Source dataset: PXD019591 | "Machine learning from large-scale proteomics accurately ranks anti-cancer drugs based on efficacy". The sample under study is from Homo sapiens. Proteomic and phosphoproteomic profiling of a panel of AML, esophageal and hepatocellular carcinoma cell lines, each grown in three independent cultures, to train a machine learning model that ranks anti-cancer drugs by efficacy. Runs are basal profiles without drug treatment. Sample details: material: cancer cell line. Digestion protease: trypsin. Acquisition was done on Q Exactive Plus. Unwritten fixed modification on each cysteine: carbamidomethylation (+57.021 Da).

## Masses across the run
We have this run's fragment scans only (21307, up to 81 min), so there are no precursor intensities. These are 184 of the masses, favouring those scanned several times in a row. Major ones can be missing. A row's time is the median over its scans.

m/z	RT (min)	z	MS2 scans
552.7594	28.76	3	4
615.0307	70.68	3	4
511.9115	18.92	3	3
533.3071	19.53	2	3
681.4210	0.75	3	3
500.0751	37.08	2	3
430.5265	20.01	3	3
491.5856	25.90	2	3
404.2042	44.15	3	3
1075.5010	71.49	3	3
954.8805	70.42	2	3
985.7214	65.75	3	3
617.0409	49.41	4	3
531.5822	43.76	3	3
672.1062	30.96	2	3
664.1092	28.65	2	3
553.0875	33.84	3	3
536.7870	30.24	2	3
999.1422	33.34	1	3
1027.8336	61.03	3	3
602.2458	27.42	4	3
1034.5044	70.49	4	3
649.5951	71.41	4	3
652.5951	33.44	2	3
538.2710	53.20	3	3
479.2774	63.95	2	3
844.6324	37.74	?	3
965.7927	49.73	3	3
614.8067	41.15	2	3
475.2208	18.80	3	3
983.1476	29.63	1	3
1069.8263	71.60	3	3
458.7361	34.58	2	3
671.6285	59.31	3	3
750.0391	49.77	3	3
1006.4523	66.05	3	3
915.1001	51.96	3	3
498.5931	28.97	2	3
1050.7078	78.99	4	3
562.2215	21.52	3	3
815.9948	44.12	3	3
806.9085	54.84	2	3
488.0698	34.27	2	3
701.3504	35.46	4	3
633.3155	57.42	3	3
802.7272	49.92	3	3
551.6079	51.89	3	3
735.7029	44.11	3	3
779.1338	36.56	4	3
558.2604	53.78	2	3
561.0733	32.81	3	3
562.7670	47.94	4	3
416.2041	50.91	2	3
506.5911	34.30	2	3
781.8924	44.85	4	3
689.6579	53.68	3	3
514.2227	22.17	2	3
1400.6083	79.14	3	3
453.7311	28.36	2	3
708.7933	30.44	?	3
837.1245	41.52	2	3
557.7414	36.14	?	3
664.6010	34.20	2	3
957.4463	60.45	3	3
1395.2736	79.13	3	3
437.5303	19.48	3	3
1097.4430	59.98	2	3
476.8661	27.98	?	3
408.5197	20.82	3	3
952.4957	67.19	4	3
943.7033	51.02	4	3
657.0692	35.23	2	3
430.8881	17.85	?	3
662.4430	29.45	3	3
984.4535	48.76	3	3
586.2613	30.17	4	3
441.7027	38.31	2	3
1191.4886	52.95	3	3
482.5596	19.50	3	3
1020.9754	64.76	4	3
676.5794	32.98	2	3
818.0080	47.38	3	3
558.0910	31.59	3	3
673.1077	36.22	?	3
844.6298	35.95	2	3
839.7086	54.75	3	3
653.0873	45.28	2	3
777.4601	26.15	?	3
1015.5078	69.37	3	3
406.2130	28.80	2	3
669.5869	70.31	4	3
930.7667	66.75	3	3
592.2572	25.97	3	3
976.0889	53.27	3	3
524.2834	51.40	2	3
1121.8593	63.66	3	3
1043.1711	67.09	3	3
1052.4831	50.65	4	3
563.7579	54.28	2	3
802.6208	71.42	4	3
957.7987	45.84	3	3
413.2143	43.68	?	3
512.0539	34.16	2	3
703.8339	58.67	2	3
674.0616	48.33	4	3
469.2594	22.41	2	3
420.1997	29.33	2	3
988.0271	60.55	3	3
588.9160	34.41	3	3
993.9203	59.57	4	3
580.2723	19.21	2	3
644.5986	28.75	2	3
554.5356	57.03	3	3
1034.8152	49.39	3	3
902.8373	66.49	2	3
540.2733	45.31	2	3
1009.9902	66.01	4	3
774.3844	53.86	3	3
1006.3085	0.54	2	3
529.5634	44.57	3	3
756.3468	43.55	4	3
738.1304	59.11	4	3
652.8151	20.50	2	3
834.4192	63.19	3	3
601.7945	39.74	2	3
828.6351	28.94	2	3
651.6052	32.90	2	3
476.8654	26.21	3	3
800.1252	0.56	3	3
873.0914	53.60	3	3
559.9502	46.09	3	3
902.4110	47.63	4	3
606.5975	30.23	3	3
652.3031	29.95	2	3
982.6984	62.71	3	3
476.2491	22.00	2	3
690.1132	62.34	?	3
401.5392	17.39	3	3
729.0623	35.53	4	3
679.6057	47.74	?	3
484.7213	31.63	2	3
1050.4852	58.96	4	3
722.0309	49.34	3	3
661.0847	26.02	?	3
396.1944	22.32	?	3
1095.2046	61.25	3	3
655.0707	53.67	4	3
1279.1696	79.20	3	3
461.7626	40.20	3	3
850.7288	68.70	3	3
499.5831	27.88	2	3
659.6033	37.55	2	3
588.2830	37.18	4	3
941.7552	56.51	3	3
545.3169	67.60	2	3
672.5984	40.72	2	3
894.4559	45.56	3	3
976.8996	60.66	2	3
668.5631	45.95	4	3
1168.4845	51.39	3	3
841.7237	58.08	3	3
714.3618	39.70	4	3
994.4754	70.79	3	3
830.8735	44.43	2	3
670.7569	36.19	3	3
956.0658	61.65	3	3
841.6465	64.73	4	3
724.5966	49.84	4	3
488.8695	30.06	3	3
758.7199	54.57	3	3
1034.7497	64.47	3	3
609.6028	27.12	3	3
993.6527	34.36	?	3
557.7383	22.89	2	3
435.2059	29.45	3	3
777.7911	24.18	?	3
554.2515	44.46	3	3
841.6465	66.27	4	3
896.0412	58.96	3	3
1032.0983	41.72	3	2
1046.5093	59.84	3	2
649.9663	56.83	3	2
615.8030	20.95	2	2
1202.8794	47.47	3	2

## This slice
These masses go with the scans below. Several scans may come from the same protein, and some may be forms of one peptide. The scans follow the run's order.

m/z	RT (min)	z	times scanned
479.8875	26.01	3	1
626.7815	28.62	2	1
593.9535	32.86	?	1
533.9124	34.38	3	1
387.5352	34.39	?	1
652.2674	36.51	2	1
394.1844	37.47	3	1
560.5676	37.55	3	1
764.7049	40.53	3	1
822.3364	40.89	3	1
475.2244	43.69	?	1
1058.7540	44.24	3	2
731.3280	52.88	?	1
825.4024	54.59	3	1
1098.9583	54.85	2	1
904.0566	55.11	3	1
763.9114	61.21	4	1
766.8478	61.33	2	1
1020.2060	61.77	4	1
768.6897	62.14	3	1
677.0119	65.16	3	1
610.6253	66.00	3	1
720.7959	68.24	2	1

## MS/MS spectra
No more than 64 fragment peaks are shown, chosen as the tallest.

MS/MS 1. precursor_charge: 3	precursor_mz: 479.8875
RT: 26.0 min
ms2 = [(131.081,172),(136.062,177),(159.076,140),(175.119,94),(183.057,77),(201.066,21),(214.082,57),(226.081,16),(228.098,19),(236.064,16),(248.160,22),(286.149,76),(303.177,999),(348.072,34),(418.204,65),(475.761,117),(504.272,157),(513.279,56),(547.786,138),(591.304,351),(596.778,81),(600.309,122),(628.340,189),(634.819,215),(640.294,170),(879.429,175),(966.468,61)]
Assignment: ASSSGPRS[+79.9663]PLDQR
Confidence: 0.98
Fragment ions: y2 303.177, y11-H3PO4^2 591.304, y12-H3PO4^2 634.819, y5 628.340, a2 131.081, y11^2 640.294, y9-H3PO4^2 504.272, b2 159.076, y10-H3PO4^2 547.786, y8-H3PO4^2 475.761, y1 175.119, y10^2 596.778, y2-NH3 286.149, y3 418.204, y4-H2O 513.279, b3-H2O 228.098

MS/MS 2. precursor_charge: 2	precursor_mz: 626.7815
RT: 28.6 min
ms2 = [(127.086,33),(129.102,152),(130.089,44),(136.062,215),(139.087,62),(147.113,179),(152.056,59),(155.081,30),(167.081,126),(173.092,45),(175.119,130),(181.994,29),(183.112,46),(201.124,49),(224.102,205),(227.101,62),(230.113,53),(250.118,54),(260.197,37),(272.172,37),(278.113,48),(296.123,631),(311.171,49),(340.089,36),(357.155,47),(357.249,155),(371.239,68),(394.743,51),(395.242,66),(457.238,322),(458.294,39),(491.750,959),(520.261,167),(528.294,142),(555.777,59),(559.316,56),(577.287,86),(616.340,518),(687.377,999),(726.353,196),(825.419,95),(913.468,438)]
Assignment: ATS[+79.9663]PEAGGGGGALK
Confidence: 0.99
Fragment ions: y9 687.377, y12-H3PO4^2 491.750, y8 616.340, y11 913.468, y11^2 457.238, y1 147.113, y1-H2O 129.102, PE internal 227.101, y7 559.316, b2 173.092, y2 260.197, b3 340.089, b2-H2O 155.081

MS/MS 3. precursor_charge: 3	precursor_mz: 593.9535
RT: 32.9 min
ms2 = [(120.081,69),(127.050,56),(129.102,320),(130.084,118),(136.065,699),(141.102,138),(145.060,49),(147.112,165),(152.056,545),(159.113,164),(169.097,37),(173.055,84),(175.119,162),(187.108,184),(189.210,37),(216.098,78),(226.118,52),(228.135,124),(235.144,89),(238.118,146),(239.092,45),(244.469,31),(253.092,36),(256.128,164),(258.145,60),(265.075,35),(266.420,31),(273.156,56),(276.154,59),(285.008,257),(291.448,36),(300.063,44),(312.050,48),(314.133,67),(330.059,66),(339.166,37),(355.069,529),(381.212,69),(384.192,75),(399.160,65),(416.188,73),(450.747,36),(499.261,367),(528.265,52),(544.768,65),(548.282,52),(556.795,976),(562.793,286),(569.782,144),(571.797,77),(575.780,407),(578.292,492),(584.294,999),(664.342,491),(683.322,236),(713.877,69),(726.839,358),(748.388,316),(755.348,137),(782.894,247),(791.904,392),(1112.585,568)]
Assignment: VSS[+79.9663]VSQPGVRPACVEK
Confidence: 0.90
Fragment ions: y10^2 556.795, y10 1112.585, y12^2 664.342, y15-H3PO4^2 791.904, y9-H2O^2 499.261, y1-H2O 129.102, y14-H3PO4^2 748.388, b2 187.108, y1 147.112, a2 159.113, b3-H3PO4 256.128, y1-NH3 130.084, y13^2 713.877, y2-H2O 258.145, y2 276.154, y10-NH3^2 548.282, b2-H2O 169.097

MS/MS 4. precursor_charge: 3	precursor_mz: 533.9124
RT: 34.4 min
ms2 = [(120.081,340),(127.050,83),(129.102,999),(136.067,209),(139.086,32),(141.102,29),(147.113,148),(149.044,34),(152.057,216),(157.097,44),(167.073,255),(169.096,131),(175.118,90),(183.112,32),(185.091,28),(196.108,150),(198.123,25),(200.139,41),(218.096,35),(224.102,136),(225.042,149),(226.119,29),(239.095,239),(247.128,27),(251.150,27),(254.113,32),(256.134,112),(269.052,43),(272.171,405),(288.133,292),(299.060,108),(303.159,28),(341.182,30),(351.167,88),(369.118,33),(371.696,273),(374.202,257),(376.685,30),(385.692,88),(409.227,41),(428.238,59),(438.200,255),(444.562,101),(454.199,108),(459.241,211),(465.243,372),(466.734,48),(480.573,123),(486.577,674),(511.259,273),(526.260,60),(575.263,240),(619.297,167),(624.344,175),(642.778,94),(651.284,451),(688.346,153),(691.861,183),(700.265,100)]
Assignment: TS[+79.9663]PSKSPFLHSGM[+15.9949]K
Confidence: 0.75
Other possibilities: T[+79.9663]SPSKSPFLHSGM[+15.9949]K 0.15; TSPSKS[+79.9663]PFLHSGM[+15.9949]K 0.05
The peaks do not settle the modification site.
Fragment ions (first sequence): y1-H2O 129.102, immonium F 120.081, y5^2 288.133, y5-CH4SO 511.259, y4-CH4SO 374.202, y4 438.200, y5 575.263, y6-CH4SO 624.344, y6 688.346, y1 147.113, y5-CH4SO^2 256.134, y12^3 444.562, y3 351.167, y8^2 466.734, b2 269.052

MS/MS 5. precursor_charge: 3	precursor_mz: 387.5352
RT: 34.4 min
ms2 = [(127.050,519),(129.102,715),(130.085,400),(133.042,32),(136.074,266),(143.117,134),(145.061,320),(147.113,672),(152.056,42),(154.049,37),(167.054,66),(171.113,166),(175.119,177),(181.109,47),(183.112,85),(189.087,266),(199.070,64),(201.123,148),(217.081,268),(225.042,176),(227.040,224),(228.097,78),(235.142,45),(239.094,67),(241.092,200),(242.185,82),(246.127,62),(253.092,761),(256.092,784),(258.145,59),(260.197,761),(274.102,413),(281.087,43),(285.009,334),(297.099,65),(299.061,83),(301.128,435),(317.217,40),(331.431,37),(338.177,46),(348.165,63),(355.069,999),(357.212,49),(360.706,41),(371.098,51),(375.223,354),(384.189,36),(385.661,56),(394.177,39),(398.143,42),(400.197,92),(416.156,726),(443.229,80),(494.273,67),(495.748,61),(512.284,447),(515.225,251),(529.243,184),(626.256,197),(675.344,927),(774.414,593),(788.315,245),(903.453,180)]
Assignment: VASDLDRQEK
Confidence: 0.60
Fragment ions: y5 675.344, y1-H2O 129.102, y1 147.113, y1-NH3 130.085, y7 903.453, b2 171.113, a2 143.117, b8^2 443.229, y8^2 495.748, b3 258.145, y5^2 338.177

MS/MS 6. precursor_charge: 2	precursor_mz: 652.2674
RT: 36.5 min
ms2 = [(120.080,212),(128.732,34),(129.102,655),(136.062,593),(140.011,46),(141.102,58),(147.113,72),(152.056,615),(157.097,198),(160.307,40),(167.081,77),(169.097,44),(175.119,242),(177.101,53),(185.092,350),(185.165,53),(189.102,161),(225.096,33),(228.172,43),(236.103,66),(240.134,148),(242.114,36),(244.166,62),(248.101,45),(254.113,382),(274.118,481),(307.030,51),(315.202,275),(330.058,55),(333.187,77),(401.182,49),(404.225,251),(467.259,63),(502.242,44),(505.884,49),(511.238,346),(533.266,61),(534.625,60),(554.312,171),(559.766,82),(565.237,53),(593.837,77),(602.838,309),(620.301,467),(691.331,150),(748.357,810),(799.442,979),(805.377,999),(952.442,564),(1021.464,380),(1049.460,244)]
Assignment: SPS[+79.9663]FGGASEASAR
Confidence: 0.99
Fragment ions: y9 805.377, y8 748.357, y10 952.442, y6 620.301, b3-H3PO4 254.113, y11-H3PO4 1021.464, b2 185.092, y11-H3PO4^2 511.238, y4 404.225, y1 175.119, immonium F 120.080, a2 157.097, y7 691.331, y12-H3PO4^2 559.766, y3 333.187, b2-H2O 167.081, y5 533.266, b4-H3PO4 401.182

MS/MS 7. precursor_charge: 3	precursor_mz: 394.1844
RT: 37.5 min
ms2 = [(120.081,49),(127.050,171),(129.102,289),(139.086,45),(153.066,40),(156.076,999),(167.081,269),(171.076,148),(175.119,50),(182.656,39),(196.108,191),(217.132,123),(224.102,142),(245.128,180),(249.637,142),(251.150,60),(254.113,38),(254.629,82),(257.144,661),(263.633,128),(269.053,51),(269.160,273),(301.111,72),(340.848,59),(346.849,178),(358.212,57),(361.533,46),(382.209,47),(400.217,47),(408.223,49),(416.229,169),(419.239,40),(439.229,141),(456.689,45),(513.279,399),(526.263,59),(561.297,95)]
Assignment: TS[+79.9663]PSKSPFLH
Confidence: 0.75
Other possibilities: T[+79.9663]SPSKSPFLH 0.25
The peaks do not settle the modification site.
Fragment ions (first sequence): y1 156.076, y4^2 257.144, y4 513.279, y2 269.160, PF internal 245.128, y3 416.229, b2-H3PO4 171.076, PF-CO internal 217.132, y2-H2O 251.150, PFL internal 358.212, b2 269.053, immonium F 120.081, y7^2 408.223, PSKS internal 400.217

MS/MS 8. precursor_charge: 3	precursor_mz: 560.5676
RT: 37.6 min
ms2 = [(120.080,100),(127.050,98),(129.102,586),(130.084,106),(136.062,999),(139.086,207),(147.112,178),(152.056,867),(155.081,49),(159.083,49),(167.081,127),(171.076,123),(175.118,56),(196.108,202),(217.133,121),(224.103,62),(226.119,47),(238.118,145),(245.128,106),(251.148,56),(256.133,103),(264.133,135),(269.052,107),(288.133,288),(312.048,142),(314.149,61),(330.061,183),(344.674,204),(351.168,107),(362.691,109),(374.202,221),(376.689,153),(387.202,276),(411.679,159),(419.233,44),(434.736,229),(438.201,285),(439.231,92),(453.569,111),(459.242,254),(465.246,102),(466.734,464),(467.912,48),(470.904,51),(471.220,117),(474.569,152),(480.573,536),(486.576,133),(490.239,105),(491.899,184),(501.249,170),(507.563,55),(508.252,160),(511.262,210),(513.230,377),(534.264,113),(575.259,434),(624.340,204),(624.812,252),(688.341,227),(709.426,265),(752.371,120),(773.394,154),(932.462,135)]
Assignment: TS[+79.9663]PSKS[+79.9663]PFLHSGM[+15.9949]K
Confidence: 0.80
Other possibilities: T[+79.9663]SPSKS[+79.9663]PFLHSGM[+15.9949]K 0.10; TS[+79.9663]PS[+79.9663]KSPFLHSGM[+15.9949]K 0.05
The peaks do not settle the modification site.
Fragment ions (first sequence): y1-H2O 129.102, y8^2 466.734, y5 575.259, y5^2 288.133, y4 438.201, y8-CH4SO^2 434.736, y6 688.341, y4-CH4SO 374.202, y5-CH4SO 511.262, y6-CH4SO 624.340, y6^2 344.674, y1 147.112, y9-H3PO4^2 501.249, y8 932.462, b2-H3PO4 171.076, y12^3 471.220, b2 269.052, y3 351.168, y1-NH3 130.084, y5-CH4SO^2 256.133, immonium F 120.080

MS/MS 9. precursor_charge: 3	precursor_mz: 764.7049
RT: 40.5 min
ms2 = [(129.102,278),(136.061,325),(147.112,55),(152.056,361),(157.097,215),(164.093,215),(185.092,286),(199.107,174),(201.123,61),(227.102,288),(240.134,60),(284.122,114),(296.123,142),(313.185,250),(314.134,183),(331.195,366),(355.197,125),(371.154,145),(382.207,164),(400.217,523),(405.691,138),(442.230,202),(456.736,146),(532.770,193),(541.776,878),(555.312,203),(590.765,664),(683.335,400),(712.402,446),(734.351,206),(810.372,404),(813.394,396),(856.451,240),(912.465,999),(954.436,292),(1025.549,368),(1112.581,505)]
Assignment: SPEKIEEVLSPEGSPSKS[+79.9663]PSK
Confidence: 0.95
Fragment ions: b8 912.465, y11-H3PO4^2 541.776, y11^2 590.765, y4-H3PO4 400.217, b10 1112.581, y7-H3PO4 712.402, y7 810.372, b7 813.394, b9 1025.549, y3 331.195, y9 954.436, PE internal 227.102, b2 185.092, y1-H2O 129.102, y3-H2O 313.185, y9-H3PO4 856.451, a2 157.097, b5 555.312, b4 442.230, b3 314.134, PE-CO internal 199.107, b8^2 456.736, SPEG internal 371.154, b3-H2O 296.123, y7^2 405.691, PEK internal 355.197, PEG internal 284.122, LS internal 201.123, y1 147.112

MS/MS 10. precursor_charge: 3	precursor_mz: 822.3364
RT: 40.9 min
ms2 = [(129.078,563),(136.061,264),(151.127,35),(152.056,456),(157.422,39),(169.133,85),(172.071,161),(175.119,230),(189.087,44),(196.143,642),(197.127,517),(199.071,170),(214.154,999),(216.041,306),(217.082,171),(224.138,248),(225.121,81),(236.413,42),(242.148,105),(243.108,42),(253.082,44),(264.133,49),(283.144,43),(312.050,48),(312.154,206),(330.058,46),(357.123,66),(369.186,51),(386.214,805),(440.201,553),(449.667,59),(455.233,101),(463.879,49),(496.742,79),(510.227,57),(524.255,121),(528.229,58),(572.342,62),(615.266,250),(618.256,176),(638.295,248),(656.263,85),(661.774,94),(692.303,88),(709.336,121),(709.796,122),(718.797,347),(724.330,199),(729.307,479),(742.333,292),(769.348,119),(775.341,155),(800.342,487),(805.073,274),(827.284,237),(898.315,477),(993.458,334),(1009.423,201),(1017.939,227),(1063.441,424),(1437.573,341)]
Assignment: QISEST[+79.9663]NHIYSNLANCS[+79.9663]PNR
Confidence: 0.50
Other possibilities: QISES[+79.9663]TNHIYSNLANCS[+79.9663]PNR 0.20; QISESTNHIYS[+79.9663]NLANCS[+79.9663]PNR 0.15; QISESTNHIY[+79.9663]SNLANCS[+79.9663]PNR 0.10
The peaks do not settle the modification site.
Fragment ions (first sequence): a2 214.154, y3 386.214, b8-H3PO4^2 440.201, y7-H3PO4 800.342, y6-H3PO4 729.307, y7 898.315, y18-H3PO4^2 1063.441, b12-H2O^2 718.797, b12-NH3 1437.573, b7-H3PO4 742.333, y5-H3PO4 615.266, b2-H2O 224.138, y6 827.284, y1 175.119, b3-NH3 312.154, b10-H2O^2 618.256, SE internal 217.082, SE-H2O internal 199.071, b13-H2O^2 775.341, b2 242.148, y4-H3PO4 455.233, b11-H2O^2 661.774, b2-NH3 225.121, b9-H3PO4^2 496.742, y5^2 357.123, y7^2 449.667, b5-NH3 528.229, y3-NH3 369.186, SE-CO internal 189.087

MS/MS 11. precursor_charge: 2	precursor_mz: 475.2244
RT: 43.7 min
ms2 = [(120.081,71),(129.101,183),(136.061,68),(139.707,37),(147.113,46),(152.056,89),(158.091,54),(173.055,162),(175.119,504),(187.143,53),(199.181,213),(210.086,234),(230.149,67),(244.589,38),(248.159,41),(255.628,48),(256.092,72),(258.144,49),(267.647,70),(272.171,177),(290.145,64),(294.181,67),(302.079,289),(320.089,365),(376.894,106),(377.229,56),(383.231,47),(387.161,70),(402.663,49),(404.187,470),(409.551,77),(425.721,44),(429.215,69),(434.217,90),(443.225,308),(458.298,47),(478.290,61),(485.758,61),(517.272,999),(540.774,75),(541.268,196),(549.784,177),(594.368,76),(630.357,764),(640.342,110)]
Assignment: DGM[+15.9949]IQVDR
Confidence: 0.45
Other possibilities: DM[+15.9949]GIQVDR 0.25
Two adjacent residues could be the other way round.
Fragment ions (first sequence): y4 517.272, y5 630.357, y1 175.119, b3 320.089, precursor-CH4SO^2 443.225, b3-H2O 302.079, b2 173.055, b3-CH4SO 256.092, y2 290.145, y1-NH3 158.091

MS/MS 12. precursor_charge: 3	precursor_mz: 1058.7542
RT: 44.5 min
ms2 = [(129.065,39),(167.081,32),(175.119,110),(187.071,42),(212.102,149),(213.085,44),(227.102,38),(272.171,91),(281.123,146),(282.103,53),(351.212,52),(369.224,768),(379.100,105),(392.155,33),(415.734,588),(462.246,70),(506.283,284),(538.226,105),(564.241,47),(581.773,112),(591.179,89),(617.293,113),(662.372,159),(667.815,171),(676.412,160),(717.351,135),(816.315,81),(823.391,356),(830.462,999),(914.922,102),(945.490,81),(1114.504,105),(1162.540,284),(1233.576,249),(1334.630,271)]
Assignment: AGEPNS[+79.9663]PDAEEANS[+79.9663]PDVTAGCDPAGVHPPR
Confidence: 0.99
Fragment ions: y8 830.462, y3 369.224, y8^2 415.734, y16^2 823.391, y11 1162.540, y4 506.283, y13 1334.630, y12 1233.576, y13^2 667.815, y6 662.372, PN internal 212.102, y14^2 717.351, y12^2 617.293, y11^2 581.773, y1 175.119, b6-H3PO4 538.226, PNS[+79.9663] internal 379.100, y18-H3PO4^2 914.922, y2 272.171, PNS[+79.9663]PD internal 591.179, y9 945.490, PAGVH internal 462.246, y3-H2O 351.212, PD internal 213.085, GE internal 187.071, b2 129.065, EP internal 227.102

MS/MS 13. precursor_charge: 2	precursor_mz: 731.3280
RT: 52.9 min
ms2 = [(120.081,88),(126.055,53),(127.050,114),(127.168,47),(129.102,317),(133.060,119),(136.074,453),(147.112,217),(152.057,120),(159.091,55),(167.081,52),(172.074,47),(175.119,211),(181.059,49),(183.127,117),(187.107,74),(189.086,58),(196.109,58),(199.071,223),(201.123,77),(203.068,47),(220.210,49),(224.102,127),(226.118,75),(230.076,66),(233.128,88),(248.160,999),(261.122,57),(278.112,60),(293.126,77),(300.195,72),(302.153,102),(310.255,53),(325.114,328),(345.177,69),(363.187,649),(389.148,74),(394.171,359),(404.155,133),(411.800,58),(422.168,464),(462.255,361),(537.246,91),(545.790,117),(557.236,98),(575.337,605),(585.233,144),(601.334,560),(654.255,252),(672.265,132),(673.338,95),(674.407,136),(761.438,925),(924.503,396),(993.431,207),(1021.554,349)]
Assignment: ESGS[+79.9663]PYSVLVDTK
Confidence: 0.95
Fragment ions: y2 248.160, y7 761.438, y3 363.187, y5 575.337, immonium Y 136.074, y8 924.503, y4 462.255, y9 1021.554, y1-H2O 129.102, b2-H2O 199.071, y1 147.112, y6 674.407, y10-H3PO4^2 545.790, PY-CO internal 233.128, SV internal 187.107, y3-H2O 345.177, a2 189.086, PY internal 261.122

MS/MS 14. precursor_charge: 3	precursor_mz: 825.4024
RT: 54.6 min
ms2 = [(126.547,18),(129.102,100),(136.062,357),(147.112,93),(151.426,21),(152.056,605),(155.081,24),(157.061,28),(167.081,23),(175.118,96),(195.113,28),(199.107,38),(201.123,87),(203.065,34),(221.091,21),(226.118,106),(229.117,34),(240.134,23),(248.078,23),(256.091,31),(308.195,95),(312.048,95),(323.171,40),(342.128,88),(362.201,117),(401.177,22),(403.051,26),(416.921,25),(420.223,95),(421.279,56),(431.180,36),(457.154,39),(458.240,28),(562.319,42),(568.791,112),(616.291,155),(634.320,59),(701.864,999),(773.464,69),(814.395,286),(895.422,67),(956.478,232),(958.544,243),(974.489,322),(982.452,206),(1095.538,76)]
Assignment: EVDKT[+79.9663]PPPQPPLISSMDSISQK
Confidence: 0.90
Fragment ions: y13^2 701.864, b9-H3PO4 974.489, y9 982.452, y3 362.201, y1-H2O 129.102, PPL internal 308.195, PPPQ internal 420.223, y1 147.112, a2 201.123, y10 1095.538, y8 895.422, PPLI internal 421.279, y5 562.319, PPQ internal 323.171, b2 229.117

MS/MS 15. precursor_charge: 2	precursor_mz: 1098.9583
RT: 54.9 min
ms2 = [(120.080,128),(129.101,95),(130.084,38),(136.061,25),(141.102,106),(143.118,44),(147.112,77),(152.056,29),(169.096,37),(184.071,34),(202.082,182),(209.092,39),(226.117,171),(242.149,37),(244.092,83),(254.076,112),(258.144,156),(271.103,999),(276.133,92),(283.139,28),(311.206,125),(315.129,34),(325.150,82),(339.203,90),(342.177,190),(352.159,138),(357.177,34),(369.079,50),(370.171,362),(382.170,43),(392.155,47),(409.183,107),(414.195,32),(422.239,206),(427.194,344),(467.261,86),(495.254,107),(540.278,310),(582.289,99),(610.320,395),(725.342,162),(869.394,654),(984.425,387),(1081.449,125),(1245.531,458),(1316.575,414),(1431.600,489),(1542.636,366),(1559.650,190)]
Assignment: SNS[+79.9663]VGIQDAFNDGSDSTFQK
Confidence: 0.95
Fragment ions: b3-H3PO4 271.103, y8 869.394, y13 1431.600, y11 1245.531, y12 1316.575, y5 610.320, y9 984.425, y14-NH3 1542.636, b4-H3PO4 370.171, b5-H3PO4 427.194, b6-H3PO4 540.278, y3 422.239, y14 1559.650, b2 202.082, y6 725.342, y2-NH3 258.144, immonium F 120.080, b10-H2O 1081.449, y1-H2O 129.101, FQ internal 276.133, QD internal 244.092, y1 147.112, b3 369.079, y1-NH3 130.084, IQ internal 242.149, b2-H2O 184.071, IQD internal 357.177, QDA internal 315.129, GIQD internal 414.195

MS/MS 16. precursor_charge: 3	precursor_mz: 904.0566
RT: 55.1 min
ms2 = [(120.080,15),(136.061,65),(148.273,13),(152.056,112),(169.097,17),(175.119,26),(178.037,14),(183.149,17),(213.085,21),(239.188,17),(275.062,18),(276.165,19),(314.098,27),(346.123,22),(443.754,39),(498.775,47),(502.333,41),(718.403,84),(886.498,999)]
Assignment: ESDMEHS[+79.9663]PSATEDSLQPATDLLTR
Confidence: 0.30
Other possibilities: ESDMEHSPSATEDS[+79.9663]LQPATDLLTR 0.10; ESDMEHSPS[+79.9663]ATEDSLQPATDLLTR 0.05; ES[+79.9663]DMEHSPSATEDSLQPATDLLTR 0.05
The peaks do not settle the modification site.
Fragment ions (first sequence): y8 886.498, y6 718.403, y9-H2O^2 498.775, y4 502.333, y8^2 443.754, b3-H2O 314.098, y1 175.119, TED internal 346.123, y2 276.165, PA internal 169.097

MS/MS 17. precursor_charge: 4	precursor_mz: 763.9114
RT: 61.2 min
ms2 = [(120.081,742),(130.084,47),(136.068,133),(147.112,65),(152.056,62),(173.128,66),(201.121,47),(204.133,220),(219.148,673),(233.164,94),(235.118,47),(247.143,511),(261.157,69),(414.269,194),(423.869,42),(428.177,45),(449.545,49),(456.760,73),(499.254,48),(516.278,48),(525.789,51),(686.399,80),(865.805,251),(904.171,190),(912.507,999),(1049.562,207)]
Assignment: VFIDQNLS[+79.9663]PGKGVVSLVAVHPSTVNPLGK
Confidence: 0.50
Other possibilities: VFIDQNLSPGKGVVS[+79.9663]LVAVHPSTVNPLGK 0.10
The peaks do not settle the modification site.
Fragment ions (first sequence): y9 912.507, immonium F 120.081, a2 219.148, b2 247.143, y2 204.133, y10 1049.562, y4 414.269, FI-CO internal 233.164, y9^2 456.760, FI internal 261.157, SL-CO internal 173.128, y1 147.112, y10-H2O^2 516.278, HP internal 235.118, SL internal 201.121, y1-NH3 130.084

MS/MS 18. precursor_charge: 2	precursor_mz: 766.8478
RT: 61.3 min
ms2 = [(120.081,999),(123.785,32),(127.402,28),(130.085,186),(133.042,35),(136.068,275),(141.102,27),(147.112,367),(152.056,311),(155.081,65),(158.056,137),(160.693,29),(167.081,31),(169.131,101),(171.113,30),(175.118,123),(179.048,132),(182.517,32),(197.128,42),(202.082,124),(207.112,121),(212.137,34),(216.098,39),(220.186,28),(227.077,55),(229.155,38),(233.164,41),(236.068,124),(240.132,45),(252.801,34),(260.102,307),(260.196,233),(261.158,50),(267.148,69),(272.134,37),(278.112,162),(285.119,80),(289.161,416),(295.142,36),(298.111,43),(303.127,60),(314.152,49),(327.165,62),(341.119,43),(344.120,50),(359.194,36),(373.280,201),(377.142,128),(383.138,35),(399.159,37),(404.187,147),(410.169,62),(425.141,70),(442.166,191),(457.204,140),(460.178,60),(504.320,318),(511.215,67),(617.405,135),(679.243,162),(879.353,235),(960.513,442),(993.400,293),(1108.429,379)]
Assignment: unknown

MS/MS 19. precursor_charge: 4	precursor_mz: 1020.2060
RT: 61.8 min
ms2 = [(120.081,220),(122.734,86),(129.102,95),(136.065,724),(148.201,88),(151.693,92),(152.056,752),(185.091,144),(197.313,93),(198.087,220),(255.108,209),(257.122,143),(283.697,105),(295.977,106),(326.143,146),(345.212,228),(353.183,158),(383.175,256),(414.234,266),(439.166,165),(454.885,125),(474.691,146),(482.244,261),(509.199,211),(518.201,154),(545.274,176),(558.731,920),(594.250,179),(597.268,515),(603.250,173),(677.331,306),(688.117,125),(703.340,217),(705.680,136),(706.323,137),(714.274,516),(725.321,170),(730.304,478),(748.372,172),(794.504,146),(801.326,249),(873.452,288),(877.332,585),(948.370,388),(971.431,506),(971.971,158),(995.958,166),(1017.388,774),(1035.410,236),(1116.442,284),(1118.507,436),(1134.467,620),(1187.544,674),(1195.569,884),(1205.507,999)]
Assignment: HSSEESGYASVAGQSLPGPMVDQSPSVSTSFGLSAMS[+79.9663]PTK
Confidence: 0.90
Fragment ions: b12 1205.507, b11-H2O^2 558.731, y24-H3PO4^2 1195.569, b10-H2O 1017.388, y23-NH3^2 1187.544, b11 1134.467, b8 877.332, b7 714.274, PGPMVD internal 597.268, y9 971.431, b15-H2O^2 730.304, y10 1118.507, b9 948.370, y9-H3PO4 873.452, b11-H2O 1116.442, y4-H3PO4 414.234, PGPMV internal 482.244, PGPM internal 383.175, y7 801.326, b10 1035.410, y3 345.212, immonium F 120.081, y7-H3PO4 703.340, b10-H2O^2 509.199, b12-H2O^2 594.250, y5-H3PO4 545.274, b12^2 603.250, b8^2 439.166, b10^2 518.201, b9^2 474.691, SP internal 185.091, AGQ internal 257.122, y1-H2O 129.102

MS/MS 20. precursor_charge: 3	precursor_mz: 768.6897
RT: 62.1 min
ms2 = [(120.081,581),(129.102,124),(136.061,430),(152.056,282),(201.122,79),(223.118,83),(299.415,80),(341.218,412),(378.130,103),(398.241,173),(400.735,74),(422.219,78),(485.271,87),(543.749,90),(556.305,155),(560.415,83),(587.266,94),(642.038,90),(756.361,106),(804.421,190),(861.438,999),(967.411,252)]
Assignment: SSRS[+79.9663]QLDLFDDVGTFASGPPK
Confidence: 0.35
Other possibilities: SS[+79.9663]RSQLDLFDDVGTFASGPPK 0.35; S[+79.9663]SRSQLDLFDDVGTFASGPPK 0.20
The peaks do not settle the modification site.
Fragment ions (first sequence): y9 861.438, immonium F 120.081, y3 341.218, b8 967.411, y8 804.421, y4 398.241, y6 556.305, y1-H2O 129.102, b7-H3PO4 756.361, FDD internal 378.130, y12-NH3^2 587.266, y5 485.271, y9-H2O^2 422.219

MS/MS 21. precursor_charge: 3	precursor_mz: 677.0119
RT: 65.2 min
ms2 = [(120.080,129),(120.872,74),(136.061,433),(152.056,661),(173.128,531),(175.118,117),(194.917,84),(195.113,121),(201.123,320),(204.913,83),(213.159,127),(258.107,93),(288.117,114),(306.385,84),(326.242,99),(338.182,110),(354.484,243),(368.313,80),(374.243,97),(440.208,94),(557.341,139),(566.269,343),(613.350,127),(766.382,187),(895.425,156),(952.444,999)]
Assignment: TVLDTSYALIGETVNNYR
Confidence: 0.90
Fragment ions: y8 952.444, a2 173.128, y4 566.269, b2 201.123, y6 766.382, y7 895.425, VL internal 213.159, y1 175.118, GET internal 288.117, y2 338.182

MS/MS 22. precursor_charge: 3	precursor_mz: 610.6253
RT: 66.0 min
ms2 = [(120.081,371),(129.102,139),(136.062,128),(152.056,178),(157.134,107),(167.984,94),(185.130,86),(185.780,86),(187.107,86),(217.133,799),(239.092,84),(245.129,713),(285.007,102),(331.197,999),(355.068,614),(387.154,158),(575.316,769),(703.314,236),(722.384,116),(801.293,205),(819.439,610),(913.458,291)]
Assignment: S[+79.9663]ESNRFPLPFPFPSK
Confidence: 0.60
Other possibilities: SES[+79.9663]NRFPLPFPFPSK 0.30
The peaks do not settle the modification site.
Fragment ions (first sequence): y3 331.197, FP-CO internal 217.133, y5 575.316, FP internal 245.129, y7 819.439, immonium F 120.081, b8-H3PO4 913.458, b6-H3PO4 703.314, b6 801.293, y1-H2O 129.102, y6 722.384

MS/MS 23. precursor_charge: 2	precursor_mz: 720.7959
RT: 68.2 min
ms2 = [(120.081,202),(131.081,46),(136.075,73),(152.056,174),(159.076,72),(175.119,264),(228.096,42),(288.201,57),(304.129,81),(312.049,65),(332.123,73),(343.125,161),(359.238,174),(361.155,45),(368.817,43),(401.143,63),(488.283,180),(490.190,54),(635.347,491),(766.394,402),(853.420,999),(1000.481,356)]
Assignment: TGS[+79.9663]DFSMFEALR
Confidence: 0.90
Other possibilities: T[+79.9663]GSDFSMFEALR 0.10
The peaks do not settle the modification site.
Fragment ions (first sequence): y7 853.420, y5 635.347, y6 766.394, y8 1000.481, y1 175.119, immonium F 120.081, y4 488.283, y3 359.238, b4-H3PO4 343.125, b2 159.076, y2 288.201, b5-H3PO4 490.190, a2 131.081, b3-H3PO4 228.096

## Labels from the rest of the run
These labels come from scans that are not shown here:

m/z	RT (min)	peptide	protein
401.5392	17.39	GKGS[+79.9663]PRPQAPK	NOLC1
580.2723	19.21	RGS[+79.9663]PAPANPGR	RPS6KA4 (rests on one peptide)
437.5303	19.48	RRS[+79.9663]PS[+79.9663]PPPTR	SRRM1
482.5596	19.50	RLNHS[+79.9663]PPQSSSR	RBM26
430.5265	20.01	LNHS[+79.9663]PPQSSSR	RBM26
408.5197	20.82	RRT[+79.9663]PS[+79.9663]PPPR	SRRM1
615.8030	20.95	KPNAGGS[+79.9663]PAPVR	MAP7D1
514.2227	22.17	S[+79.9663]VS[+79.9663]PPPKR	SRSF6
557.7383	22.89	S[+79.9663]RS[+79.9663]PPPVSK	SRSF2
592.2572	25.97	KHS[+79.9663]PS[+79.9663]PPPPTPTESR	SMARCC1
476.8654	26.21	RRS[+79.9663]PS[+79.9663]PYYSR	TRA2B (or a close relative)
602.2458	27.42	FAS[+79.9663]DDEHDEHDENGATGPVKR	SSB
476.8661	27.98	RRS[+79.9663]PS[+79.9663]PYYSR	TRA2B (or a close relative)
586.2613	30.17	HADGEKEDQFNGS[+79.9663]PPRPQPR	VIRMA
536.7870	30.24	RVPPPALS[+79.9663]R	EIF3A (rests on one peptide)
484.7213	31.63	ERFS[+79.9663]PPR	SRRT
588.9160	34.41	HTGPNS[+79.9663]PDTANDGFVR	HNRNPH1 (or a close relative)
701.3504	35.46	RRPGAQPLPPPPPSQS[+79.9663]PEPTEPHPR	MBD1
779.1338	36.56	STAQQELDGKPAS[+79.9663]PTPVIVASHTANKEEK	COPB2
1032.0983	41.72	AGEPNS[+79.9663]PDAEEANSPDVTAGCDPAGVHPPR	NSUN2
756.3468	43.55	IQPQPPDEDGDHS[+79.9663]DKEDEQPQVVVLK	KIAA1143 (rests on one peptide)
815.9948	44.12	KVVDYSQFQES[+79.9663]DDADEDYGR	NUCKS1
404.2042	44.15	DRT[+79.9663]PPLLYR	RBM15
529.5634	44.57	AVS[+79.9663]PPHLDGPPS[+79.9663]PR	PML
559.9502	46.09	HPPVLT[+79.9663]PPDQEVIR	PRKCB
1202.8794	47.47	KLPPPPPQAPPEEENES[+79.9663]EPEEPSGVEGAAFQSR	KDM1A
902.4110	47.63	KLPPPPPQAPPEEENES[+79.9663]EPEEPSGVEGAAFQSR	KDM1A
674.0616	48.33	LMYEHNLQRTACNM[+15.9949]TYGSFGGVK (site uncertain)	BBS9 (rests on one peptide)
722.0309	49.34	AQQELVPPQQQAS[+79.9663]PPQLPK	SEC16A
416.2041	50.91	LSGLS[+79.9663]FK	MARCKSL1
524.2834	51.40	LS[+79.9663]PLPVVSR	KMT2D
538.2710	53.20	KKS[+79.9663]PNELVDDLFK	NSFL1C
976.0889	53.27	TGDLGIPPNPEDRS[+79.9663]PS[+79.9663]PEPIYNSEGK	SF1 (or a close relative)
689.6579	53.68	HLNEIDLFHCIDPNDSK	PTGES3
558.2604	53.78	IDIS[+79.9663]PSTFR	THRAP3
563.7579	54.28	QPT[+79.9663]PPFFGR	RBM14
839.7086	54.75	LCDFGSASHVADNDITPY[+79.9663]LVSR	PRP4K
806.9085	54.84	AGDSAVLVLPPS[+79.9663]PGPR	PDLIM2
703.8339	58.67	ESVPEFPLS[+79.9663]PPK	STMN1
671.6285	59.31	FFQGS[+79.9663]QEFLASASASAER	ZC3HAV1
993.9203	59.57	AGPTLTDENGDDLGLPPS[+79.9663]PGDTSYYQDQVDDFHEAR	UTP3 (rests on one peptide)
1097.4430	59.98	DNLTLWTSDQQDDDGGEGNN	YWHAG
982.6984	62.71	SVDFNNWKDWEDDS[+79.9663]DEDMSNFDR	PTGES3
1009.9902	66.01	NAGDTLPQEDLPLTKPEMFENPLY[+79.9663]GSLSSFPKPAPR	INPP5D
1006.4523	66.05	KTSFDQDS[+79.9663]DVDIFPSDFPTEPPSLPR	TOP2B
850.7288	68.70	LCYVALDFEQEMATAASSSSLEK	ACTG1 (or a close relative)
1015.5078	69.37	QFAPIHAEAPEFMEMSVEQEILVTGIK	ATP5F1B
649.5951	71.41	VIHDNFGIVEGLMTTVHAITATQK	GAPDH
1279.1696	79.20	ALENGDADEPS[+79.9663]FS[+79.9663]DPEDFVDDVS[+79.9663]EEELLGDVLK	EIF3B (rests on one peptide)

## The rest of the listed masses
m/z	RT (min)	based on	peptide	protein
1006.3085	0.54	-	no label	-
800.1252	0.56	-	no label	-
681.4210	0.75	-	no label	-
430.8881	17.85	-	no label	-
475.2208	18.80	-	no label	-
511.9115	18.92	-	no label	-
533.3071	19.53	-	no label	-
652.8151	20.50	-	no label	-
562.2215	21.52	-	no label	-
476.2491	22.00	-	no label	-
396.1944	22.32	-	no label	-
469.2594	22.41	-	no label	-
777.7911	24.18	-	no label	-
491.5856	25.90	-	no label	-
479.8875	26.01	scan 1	ASSSGPRS[+79.9663]PLDQR	CHD1
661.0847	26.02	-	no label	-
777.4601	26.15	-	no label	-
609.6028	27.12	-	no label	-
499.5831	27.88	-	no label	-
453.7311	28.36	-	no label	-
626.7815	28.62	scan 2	ATS[+79.9663]PEAGGGGGALK	MAP3K1
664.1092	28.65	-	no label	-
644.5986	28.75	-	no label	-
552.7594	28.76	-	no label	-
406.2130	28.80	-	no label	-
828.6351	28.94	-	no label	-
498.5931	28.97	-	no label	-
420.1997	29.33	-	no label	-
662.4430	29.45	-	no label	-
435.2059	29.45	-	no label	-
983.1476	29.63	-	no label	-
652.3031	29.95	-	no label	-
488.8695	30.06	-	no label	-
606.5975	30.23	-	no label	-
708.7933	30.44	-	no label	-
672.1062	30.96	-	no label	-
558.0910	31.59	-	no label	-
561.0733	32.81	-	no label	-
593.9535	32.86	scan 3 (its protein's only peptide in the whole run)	VSS[+79.9663]VSQPGVRPACVEK	UTY (rests on one peptide)
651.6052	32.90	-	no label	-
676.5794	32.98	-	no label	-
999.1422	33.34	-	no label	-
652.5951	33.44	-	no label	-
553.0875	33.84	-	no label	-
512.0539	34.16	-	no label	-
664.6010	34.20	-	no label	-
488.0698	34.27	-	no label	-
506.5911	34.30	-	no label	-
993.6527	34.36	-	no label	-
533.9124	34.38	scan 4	TS[+79.9663]PSKSPFLHSGM[+15.9949]K (site uncertain)	ARID1A
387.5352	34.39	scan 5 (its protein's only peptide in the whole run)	VASDLDRQEK (uncertain)	PPL, if the peptide is right (rests on one peptide)
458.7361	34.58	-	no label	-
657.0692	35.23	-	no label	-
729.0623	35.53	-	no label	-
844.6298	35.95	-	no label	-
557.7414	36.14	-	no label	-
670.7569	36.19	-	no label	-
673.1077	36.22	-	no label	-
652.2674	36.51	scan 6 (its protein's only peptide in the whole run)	SPS[+79.9663]FGGASEASAR	TRAPPC12 (rests on one peptide)
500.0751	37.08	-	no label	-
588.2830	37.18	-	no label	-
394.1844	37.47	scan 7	TS[+79.9663]PSKSPFLH (site uncertain)	ARID1A
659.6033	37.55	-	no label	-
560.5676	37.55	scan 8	TS[+79.9663]PSKS[+79.9663]PFLHSGM[+15.9949]K (site uncertain)	ARID1A
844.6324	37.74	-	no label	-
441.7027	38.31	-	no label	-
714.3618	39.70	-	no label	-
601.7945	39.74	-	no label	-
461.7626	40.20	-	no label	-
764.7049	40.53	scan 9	SPEKIEEVLSPEGSPSKS[+79.9663]PSK	ADD3
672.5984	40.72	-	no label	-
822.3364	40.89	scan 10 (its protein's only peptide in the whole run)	QISEST[+79.9663]NHIYSNLANCS[+79.9663]PNR (site uncertain)	KIT (rests on one peptide)
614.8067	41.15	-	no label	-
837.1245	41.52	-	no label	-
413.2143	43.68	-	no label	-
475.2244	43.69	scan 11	DGM[+15.9949]IQVDR (only a guess)	-
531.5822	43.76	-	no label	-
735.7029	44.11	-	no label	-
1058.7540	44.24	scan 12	AGEPNS[+79.9663]PDAEEANS[+79.9663]PDVTAGCDPAGVHPPR	NSUN2
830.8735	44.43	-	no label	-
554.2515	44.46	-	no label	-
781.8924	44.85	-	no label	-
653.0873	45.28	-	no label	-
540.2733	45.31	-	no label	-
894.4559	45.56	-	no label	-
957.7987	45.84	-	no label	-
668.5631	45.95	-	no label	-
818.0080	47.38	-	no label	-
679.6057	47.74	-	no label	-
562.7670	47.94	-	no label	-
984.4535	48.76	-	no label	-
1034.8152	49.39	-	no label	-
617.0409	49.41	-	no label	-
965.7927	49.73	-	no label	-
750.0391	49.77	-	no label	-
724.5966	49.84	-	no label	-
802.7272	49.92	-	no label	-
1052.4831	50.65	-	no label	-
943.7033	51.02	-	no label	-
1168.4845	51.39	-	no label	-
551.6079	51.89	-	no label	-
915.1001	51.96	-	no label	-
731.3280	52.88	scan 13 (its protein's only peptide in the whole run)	ESGS[+79.9663]PYSVLVDTK	ZNF652 (rests on one peptide)
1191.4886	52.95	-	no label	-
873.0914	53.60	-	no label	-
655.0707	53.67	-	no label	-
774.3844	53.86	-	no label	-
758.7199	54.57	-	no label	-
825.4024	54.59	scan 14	EVDKT[+79.9663]PPPQPPLISSMDSISQK	ANKS1A
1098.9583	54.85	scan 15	SNS[+79.9663]VGIQDAFNDGSDSTFQK	ARID1A
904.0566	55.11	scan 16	ESDMEHS[+79.9663]PSATEDSLQPATDLLTR (only a guess)	ZFPM2, if the peptide is right
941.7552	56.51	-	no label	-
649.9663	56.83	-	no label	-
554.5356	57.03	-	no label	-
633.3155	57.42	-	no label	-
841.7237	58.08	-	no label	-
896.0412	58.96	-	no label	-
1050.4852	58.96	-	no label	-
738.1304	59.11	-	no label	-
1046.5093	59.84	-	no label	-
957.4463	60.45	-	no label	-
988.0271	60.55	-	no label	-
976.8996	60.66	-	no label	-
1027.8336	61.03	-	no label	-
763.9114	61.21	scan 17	VFIDQNLS[+79.9663]PGKGVVSLVAVHPSTVNPLGK (uncertain)	TFDP1, if the peptide is right
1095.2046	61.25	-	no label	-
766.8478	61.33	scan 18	no label	-
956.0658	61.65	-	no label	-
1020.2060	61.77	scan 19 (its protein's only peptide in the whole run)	HSSEESGYASVAGQSLPGPMVDQSPSVSTSFGLSAMS[+79.9663]PTK	ZBTB16 (rests on one peptide)
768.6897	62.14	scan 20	SSRS[+79.9663]QLDLFDDVGTFASGPPK (site uncertain)	ARFGAP2
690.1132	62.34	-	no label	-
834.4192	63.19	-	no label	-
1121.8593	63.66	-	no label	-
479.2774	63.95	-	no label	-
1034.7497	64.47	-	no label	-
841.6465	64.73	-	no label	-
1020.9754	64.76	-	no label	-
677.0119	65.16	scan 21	TVLDTSYALIGETVNNYR	CENPC
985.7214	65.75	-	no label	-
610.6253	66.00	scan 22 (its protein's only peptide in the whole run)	S[+79.9663]ESNRFPLPFPFPSK (site uncertain)	INTS14 (rests on one peptide)
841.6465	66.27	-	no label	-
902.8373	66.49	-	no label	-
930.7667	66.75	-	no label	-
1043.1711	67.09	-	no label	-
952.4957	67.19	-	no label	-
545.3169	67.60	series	probably an ethoxylated polymer, one of a series with steps of C2H4O	-
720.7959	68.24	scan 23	TGS[+79.9663]DFSMFEALR (site uncertain)	PCM1
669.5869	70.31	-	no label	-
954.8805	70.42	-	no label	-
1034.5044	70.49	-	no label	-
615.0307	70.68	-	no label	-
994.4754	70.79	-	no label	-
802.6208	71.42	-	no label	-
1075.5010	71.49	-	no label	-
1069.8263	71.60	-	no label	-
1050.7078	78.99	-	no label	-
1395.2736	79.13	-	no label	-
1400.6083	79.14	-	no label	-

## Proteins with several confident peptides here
- Scans 4, 7, 8 and 15: 3 peptides of AT-rich interactive domain-containing protein 1A (ARID1A, O14497). These scans cover residues 1182-1201 and 1599-1612 of its 2285 residues.